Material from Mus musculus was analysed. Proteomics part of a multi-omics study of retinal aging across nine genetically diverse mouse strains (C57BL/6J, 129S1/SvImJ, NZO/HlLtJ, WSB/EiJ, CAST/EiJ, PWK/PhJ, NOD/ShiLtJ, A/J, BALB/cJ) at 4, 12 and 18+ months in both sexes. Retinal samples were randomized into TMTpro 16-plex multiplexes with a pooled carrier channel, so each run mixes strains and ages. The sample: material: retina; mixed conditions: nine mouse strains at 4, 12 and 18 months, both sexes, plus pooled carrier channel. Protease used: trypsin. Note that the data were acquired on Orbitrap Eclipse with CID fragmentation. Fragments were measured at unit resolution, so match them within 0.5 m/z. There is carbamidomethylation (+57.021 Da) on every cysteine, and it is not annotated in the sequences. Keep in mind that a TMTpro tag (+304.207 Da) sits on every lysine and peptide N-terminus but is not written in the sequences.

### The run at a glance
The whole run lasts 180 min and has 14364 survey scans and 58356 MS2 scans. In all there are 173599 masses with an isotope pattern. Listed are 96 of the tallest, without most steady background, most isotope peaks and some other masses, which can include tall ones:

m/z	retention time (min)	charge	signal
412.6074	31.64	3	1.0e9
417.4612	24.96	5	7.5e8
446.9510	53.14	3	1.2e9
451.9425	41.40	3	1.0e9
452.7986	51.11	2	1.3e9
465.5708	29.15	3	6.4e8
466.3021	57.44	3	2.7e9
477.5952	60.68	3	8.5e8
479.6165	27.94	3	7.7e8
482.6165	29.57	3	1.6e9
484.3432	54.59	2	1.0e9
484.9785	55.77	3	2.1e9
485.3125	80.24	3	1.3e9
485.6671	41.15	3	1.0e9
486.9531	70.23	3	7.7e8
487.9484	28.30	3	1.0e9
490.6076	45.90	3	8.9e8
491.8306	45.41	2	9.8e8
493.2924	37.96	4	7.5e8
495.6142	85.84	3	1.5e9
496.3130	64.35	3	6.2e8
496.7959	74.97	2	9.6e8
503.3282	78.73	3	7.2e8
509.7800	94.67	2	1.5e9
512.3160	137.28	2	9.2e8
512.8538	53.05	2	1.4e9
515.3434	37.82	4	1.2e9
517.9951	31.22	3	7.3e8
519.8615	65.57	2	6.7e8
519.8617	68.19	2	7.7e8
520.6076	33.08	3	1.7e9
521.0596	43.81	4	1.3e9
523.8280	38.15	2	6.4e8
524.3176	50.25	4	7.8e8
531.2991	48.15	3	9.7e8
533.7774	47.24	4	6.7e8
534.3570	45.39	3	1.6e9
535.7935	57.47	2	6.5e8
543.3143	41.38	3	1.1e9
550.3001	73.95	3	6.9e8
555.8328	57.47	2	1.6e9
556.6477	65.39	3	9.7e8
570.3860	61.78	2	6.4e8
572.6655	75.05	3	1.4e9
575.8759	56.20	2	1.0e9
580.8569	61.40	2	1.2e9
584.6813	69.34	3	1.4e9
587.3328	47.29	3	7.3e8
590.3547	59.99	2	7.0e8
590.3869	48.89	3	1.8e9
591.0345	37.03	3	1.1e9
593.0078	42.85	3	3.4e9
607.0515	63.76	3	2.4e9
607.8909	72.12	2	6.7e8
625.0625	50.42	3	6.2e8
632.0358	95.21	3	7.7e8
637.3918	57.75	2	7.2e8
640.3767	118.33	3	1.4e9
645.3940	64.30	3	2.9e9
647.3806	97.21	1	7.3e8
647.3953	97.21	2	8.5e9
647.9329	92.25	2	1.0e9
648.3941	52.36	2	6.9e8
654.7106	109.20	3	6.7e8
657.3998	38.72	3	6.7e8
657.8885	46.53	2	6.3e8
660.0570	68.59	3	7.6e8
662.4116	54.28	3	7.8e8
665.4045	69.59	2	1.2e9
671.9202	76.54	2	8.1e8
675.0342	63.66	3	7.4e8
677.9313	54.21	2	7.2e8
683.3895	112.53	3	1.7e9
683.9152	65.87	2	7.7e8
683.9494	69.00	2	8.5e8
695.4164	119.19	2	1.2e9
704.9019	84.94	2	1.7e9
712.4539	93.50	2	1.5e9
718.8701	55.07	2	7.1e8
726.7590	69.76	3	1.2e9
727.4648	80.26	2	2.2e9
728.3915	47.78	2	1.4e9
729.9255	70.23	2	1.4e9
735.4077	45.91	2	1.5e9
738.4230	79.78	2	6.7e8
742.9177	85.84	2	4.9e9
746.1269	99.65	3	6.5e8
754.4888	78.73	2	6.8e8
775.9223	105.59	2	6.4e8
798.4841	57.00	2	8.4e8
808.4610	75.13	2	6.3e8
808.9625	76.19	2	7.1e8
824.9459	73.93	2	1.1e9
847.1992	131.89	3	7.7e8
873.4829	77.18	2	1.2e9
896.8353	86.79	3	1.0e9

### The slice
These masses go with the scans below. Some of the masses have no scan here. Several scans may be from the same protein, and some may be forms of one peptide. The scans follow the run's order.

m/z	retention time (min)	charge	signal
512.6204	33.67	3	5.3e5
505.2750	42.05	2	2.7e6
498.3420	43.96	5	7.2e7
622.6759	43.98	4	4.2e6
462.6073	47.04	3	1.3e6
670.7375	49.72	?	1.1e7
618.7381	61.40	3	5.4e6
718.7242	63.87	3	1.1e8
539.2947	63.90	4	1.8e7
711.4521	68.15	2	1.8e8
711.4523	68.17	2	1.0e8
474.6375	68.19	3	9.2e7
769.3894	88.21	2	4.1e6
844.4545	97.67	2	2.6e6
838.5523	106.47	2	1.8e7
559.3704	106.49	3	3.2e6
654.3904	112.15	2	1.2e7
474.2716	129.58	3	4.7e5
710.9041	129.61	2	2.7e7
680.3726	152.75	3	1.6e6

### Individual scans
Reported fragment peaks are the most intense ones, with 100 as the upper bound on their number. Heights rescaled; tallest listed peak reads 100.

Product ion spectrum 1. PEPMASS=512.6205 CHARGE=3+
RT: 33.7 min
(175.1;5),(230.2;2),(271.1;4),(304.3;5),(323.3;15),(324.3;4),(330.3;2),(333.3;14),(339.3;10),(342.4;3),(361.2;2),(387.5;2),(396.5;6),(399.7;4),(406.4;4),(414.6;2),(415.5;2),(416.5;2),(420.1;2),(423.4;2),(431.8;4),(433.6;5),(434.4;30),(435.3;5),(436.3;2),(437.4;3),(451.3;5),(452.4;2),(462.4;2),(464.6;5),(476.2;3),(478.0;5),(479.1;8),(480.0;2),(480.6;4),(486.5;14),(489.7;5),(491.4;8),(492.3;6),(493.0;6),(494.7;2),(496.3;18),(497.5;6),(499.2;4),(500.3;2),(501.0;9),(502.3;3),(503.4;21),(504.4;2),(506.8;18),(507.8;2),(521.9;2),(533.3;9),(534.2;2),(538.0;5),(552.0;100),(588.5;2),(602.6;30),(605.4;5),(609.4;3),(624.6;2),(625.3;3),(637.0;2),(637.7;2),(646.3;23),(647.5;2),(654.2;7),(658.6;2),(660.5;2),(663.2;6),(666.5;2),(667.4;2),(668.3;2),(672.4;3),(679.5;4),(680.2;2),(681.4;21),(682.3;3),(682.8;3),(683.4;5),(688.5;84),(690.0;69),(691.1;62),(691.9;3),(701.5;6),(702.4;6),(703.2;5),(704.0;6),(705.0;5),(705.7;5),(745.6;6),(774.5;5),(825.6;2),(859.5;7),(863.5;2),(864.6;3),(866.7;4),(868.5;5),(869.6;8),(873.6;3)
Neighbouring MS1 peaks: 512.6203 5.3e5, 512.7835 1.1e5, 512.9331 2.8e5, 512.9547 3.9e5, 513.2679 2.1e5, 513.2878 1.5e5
Annotation:
y1 175.1
y3 333.3
y4 462.4
y5 533.3
y7 745.6
y8 859.5
y10^2+ 552.0
b1 434.4
b8^2+ 602.6
b10^2+ 681.4
b2-H2O 503.4
b3^2+ or y9^3+ 339.3
y6 or b9^2+ 646.3
precursor-H2O^3+ 506.8
b1 iso1 435.3
b2-H2O iso1 504.4
y5 iso1 534.2
Proposed sequence: ESRNVLAESAR
Estimated confidence: 99%

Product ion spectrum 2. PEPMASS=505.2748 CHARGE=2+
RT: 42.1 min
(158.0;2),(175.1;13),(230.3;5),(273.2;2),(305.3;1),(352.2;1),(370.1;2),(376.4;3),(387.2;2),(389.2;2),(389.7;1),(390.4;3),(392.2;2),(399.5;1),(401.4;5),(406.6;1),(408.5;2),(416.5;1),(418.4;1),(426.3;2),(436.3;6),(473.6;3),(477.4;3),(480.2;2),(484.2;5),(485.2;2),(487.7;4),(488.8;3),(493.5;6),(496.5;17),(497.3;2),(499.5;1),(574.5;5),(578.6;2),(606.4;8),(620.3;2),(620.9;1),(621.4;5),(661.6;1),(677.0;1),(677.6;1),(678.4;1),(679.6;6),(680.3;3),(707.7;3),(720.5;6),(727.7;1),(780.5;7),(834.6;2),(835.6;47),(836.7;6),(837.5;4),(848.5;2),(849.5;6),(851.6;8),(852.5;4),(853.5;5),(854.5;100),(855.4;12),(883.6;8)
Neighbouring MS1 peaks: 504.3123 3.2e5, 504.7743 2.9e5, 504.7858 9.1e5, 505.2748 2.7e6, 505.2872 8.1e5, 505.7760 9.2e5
Annotation:
y1 175.1
y6 574.5
b1 436.3
b6 835.6
a1 408.5
precursor-H2O^2+ 496.5
b6 iso1 836.7
Proposed sequence: MSSPAGR
Estimated confidence: 30%
Lower-ranked matches: MPSASGR [20%]; MSPTGGR [10%]; anything else [40%]
The evidence is split between these peptides.

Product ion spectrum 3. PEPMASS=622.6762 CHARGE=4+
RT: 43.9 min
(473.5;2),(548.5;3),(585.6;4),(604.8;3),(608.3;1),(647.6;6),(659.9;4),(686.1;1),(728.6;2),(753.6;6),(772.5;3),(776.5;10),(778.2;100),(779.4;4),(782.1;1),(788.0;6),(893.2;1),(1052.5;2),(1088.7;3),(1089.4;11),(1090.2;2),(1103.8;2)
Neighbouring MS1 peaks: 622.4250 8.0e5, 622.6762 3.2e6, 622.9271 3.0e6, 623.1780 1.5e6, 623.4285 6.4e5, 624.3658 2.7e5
Annotation:
y2 548.5
y6^2+ 659.9
b2^2+ 585.6
b5^3+ 604.8
b6^3+ 647.6
Proposed sequence: KKPLKQPK
Estimated confidence: 90%

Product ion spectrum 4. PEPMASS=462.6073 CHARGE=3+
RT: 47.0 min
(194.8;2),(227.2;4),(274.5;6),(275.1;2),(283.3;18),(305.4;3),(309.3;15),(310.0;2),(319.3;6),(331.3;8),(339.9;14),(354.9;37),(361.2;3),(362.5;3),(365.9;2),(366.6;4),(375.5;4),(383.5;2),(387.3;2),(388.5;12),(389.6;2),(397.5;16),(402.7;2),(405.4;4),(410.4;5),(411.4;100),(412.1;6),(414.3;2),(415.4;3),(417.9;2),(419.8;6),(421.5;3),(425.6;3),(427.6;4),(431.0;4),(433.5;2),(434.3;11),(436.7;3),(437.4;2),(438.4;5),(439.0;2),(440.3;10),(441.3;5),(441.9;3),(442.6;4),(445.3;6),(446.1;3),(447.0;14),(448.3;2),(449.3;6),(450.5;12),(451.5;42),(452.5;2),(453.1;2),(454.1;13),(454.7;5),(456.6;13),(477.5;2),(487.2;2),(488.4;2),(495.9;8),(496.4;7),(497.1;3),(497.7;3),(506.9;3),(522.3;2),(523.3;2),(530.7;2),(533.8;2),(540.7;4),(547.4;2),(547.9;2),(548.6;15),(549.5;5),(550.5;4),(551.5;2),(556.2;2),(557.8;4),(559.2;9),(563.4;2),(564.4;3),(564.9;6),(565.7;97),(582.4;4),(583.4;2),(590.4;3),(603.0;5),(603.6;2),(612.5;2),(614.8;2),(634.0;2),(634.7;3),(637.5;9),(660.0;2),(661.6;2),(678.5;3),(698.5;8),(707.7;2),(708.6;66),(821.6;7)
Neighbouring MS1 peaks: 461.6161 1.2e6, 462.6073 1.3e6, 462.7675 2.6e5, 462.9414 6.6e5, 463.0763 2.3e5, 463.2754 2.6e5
Annotation:
y1 451.5
y2 565.7
y2^2+ 283.3
y3 678.5
y3^2+ 339.9
b2 477.5
b3 637.5
b4 708.6
b4^2+ 354.9
b5 821.6
b5^2+ 411.4
y1 iso1 452.5
Proposed sequence: TACAINK
Estimated confidence: 85%
Lower-ranked matches: anything else [15%]

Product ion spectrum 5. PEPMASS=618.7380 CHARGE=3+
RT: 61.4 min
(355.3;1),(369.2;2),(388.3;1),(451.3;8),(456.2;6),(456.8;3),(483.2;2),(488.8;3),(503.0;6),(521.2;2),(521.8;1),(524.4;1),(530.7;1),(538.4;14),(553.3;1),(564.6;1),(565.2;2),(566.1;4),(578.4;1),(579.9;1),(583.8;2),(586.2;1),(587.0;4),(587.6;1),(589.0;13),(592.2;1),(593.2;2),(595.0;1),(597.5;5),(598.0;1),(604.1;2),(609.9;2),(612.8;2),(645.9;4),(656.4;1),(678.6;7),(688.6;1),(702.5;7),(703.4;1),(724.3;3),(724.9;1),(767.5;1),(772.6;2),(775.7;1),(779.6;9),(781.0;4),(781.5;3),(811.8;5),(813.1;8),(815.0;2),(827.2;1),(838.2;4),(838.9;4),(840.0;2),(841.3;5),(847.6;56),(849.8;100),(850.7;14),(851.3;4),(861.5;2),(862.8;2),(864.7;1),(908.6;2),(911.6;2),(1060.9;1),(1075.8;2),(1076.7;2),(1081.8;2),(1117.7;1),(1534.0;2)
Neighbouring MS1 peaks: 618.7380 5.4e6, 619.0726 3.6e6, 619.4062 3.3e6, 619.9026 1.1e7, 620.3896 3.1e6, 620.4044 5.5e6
Annotation:
y1 451.3
y4 678.6
y5 779.6
b4^2+ 503.0
b5^2+ 538.4
b6^2+ 589.0
b8^2+ 645.9
b9^2+ 702.5
Proposed sequence: KGPLATGGIK
Estimated confidence: 99%

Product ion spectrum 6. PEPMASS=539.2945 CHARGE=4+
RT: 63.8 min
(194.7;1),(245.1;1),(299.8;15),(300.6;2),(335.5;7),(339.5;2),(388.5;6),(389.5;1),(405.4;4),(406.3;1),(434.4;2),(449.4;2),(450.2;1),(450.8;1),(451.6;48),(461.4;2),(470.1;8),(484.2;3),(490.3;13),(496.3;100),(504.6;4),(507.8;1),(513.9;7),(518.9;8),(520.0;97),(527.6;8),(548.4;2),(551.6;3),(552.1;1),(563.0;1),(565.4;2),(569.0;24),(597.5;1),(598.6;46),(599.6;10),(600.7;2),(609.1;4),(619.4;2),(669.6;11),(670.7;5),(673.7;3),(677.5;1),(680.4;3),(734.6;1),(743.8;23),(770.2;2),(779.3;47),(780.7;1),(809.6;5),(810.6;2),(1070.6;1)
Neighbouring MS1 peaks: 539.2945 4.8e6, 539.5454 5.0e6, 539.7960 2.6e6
Annotation:
y1 451.6
y2 598.6
y2^2+ 299.8
y3 669.6
y3^2+ 335.5
y4^2+ 551.6
y5^2+ 609.1
y6^2+ 673.7
b1 434.4
b2 565.4
b3 680.4
b4 809.6
b5^2+ 470.1
b6^2+ 527.6
b7^2+ 743.8
b8^2+ 779.3
b8-H2O^2+ 770.2
y2 iso1 599.6
y3 iso1 670.7
b4 iso1 810.6
Proposed sequence: EMDEEDKAFK
Estimated confidence: 99%

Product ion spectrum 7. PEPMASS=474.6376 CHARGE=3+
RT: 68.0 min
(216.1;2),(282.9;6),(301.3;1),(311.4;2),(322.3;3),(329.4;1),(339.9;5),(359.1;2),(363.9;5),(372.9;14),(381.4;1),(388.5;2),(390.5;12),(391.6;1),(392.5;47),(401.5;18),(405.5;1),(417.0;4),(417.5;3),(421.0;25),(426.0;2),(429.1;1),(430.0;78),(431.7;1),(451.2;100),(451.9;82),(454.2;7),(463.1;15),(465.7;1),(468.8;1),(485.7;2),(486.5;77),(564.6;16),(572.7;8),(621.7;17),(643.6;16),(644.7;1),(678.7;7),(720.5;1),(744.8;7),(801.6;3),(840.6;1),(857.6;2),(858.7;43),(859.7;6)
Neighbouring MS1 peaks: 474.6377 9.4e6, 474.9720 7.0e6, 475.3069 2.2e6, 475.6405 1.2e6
Against scan 5, the neutral mass is about 432.30 Da lighter. Shared peaks include scan 5's y4. Shifted by that mass, divided by the ion's charge: scan 5's b5^2+ to 322.3 (b4^2+ here), b6^2+ to 372.9 (b5^2+ here), b8^2+ to 430.0 (b7^2+ here), b9^2+ to 486.5 (b8^2+ here).
Annotation:
y2 564.6
y2^2+ 282.9
y3 621.7
y3^2+ 311.4
y4 678.7
y4^2+ 339.9
y5^2+ 390.5
b3 572.7
b4 643.6
b4^2+ 322.3
b5 744.8
b5^2+ 372.9
b6 801.6
b6^2+ 401.5
b7 858.7
b7^2+ 430.0
b8^2+ 486.5
y6-H2O^2+ 417.0
b5-H2O^2+ 363.9
b6-H2O^2+ 392.5
b7-H2O^2+ 421.0
b4 iso1 644.7
b7 iso1 859.7
Proposed sequence: GPLATGGIK
Estimated confidence: 99%

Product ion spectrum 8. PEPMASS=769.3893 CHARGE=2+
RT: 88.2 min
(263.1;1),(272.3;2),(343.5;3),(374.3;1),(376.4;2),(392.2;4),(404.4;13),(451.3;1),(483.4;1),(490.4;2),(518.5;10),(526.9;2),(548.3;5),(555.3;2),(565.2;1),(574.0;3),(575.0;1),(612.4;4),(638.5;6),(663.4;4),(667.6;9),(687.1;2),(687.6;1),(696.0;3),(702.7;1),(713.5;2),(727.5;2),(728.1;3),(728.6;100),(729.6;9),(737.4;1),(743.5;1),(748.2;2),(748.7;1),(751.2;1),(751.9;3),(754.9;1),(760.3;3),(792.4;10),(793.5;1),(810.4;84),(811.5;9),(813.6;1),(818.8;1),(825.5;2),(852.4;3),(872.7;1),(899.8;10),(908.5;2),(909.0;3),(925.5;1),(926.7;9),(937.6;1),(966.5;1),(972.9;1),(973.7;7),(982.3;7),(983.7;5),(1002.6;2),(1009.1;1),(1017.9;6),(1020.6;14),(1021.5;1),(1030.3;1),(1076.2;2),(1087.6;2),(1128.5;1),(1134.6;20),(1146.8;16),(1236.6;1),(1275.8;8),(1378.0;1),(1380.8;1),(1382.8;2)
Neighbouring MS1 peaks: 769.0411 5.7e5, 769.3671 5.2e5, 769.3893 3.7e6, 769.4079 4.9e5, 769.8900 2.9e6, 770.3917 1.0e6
Annotation:
y3 392.2
y5 612.4
y7 810.4
y9 1020.6
y10 1134.6
b1 404.4
b2 518.5
b4 728.6
b6 926.7
b7 983.7
b8 1146.8
b9 1275.8
y7-H2O 792.4
a2 490.4
b4 iso1 729.6
y7-H2O iso1 793.5
y7 iso1 811.5
y9 iso1 1021.5
Proposed sequence: VNPLPTGYEDE
Estimated confidence: 99%

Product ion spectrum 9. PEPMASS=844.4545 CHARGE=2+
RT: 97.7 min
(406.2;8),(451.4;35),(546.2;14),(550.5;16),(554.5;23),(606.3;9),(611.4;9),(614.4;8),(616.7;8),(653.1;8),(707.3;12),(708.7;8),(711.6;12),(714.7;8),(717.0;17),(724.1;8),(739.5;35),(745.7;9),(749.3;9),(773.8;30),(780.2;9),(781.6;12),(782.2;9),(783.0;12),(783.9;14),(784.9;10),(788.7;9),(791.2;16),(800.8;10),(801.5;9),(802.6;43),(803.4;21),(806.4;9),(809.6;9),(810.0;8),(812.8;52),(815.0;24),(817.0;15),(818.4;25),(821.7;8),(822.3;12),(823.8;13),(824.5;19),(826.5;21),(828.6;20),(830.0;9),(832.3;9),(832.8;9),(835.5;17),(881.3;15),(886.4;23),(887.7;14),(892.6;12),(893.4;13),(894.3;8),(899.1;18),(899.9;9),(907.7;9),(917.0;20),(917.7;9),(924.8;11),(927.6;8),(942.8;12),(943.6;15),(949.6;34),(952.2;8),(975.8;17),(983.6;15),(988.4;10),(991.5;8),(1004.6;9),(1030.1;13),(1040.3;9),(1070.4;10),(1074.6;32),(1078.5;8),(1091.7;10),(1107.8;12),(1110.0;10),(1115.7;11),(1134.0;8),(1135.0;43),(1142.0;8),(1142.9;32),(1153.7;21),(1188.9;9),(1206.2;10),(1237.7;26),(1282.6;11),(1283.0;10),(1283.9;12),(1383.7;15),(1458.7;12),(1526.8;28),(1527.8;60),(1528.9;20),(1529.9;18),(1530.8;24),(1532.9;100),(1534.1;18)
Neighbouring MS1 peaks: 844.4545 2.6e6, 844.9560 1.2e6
Annotation:
y1 451.4
y2 614.4
y4 802.6
y5 949.6
y7 1153.7
y8 1282.6
b1 406.2
b4 739.5
b5 886.4
b6 943.6
b7 1074.6
b8 1237.7
precursor-H2O^2+ 835.5
Proposed sequence: TEGFFGMYK
Estimated confidence: 90%

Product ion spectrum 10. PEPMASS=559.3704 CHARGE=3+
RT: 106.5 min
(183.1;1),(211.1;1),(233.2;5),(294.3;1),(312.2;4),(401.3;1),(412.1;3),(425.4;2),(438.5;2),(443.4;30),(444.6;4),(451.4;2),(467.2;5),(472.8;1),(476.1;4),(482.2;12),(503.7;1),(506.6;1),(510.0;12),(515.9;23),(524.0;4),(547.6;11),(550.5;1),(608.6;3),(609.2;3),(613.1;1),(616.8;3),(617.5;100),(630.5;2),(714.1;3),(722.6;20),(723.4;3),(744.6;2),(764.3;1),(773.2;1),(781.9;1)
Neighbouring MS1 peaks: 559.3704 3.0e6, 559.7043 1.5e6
Annotation:
y2 233.2
y4 443.4
y6^2+ 467.2
y7^2+ 524.0
b6^2+ 617.5
b8^2+ 722.6
b6-H2O^2+ 608.6
y4 iso1 444.6
Proposed sequence: LVINGKPITI
Estimated confidence: 99%

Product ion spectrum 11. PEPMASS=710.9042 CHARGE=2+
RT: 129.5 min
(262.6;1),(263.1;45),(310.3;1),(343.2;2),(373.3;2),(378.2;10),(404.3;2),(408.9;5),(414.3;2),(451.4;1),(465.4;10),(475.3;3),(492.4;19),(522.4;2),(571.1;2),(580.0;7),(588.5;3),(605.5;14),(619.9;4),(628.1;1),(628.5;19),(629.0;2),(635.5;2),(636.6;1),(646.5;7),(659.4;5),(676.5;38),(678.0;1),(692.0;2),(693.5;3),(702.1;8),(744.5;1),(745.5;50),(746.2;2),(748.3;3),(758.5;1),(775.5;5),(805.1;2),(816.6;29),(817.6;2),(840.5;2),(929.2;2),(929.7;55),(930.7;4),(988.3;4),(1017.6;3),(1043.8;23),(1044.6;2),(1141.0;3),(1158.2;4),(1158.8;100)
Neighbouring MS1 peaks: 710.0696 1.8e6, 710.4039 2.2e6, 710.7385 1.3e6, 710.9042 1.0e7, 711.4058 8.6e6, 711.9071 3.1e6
Annotation:
y2 263.1
y3 378.2
y4 492.4
y5 605.5
y6 676.5
y7 775.5
y9 1017.6
b3 646.5
b4 745.5
b5 816.6
b6 929.7
b7 1043.8
b8 1158.8
y4-NH3 475.3
y5-NH3 588.5
y6-NH3 659.4
b3-H2O 628.5
precursor-H2O^2+ 702.1
b5 iso1 817.6
b6 iso1 930.7
b7 iso1 1044.6
Proposed sequence: VEIVAINDPF
Estimated confidence: 99%

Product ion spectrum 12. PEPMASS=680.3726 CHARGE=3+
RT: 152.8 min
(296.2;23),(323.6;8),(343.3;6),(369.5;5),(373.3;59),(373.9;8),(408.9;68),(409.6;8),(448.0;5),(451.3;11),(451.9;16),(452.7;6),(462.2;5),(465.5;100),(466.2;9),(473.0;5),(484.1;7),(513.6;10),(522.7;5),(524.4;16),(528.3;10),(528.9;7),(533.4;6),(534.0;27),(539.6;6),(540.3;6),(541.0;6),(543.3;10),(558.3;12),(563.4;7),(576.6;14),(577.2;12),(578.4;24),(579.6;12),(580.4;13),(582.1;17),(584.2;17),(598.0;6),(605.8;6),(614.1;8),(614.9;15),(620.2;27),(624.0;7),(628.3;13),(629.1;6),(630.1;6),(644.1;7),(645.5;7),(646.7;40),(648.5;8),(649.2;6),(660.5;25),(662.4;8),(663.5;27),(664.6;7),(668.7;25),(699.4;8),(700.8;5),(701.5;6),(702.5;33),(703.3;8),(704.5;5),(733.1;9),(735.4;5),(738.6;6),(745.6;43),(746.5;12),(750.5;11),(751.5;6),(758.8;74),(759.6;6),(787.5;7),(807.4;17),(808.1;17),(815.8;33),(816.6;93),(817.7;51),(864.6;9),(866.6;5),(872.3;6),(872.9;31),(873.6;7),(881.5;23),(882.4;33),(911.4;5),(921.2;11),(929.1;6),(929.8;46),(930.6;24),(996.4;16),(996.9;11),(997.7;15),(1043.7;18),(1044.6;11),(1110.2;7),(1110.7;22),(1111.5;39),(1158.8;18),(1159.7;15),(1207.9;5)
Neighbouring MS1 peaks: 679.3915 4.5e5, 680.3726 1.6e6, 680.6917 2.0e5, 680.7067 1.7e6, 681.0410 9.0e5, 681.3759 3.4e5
Against scan 11, this peptide measures about 618.30 Da heavier. Recurring here: scan 11's b3, b4, b5, b7 and b8. Shifted by that mass: scan 11's y2 to 881.5 (y7 here), y3 to 996.4 (y8 here), y4 to 1110.7 (y9 here).
Annotation:
y2 296.2
y4 524.4
y7 881.5
y8 996.4
y9 1110.7
b2 533.4
b3 646.7
b4 745.6
b5 816.6
b7 1043.7
b8 1158.8
b11^2+ 758.8
b12^2+ 815.8
b13^2+ 872.9
b7-H2O^2+ 513.6
b9^2+ or b3-H2O 628.3
b14^2+ or b6 929.8
b4 iso1 746.5
b5 iso1 817.7
b7 iso1 1044.6
b8 iso1 1159.7
Proposed sequence: VEIVAINDPFIDLNY
Estimated confidence: 99%

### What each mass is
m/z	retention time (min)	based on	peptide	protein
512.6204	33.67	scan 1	ESRNVLAESAR	Gatd3
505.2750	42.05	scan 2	MSSPAGR (only a guess)	-
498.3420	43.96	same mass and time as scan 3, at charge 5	KKPLKQPK	Tma7
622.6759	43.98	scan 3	KKPLKQPK	Tma7
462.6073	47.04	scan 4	TACAINK	Fam98b (or a close relative)
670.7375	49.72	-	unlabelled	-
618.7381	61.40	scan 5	KGPLATGGIK	Tma7
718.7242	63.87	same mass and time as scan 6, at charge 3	EMDEEDKAFK	Tma7
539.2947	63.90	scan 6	EMDEEDKAFK	Tma7
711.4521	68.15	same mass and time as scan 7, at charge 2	GPLATGGIK	Tma7
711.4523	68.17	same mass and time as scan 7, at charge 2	GPLATGGIK	Tma7
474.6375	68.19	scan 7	GPLATGGIK	Tma7
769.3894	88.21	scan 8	VNPLPTGYEDE	Cox6a1
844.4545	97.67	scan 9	TEGFFGMYK	Slc25a35
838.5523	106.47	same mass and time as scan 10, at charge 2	LVINGKPITI	Gapdh
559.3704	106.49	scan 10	LVINGKPITI	Gapdh
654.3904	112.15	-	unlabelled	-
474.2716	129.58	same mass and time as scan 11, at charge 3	VEIVAINDPF	Gapdh
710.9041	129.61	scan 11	VEIVAINDPF	Gapdh
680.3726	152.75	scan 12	VEIVAINDPFIDLNY	Gapdh

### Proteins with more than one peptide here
- Scans 3, 5, 6 and 7: 4 peptides of Translation machinery-associated protein 7 (Tma7, Q8K003). These scans cover residues 9-16, 21-30 and 50-59 of its 64 residues.
- Scans 10, 11 and 12: 3 peptides of Glyceraldehyde-3-phosphate dehydrogenase (Gapdh, P16858). These scans cover residues 26-40 and 65-74 of its 333 residues.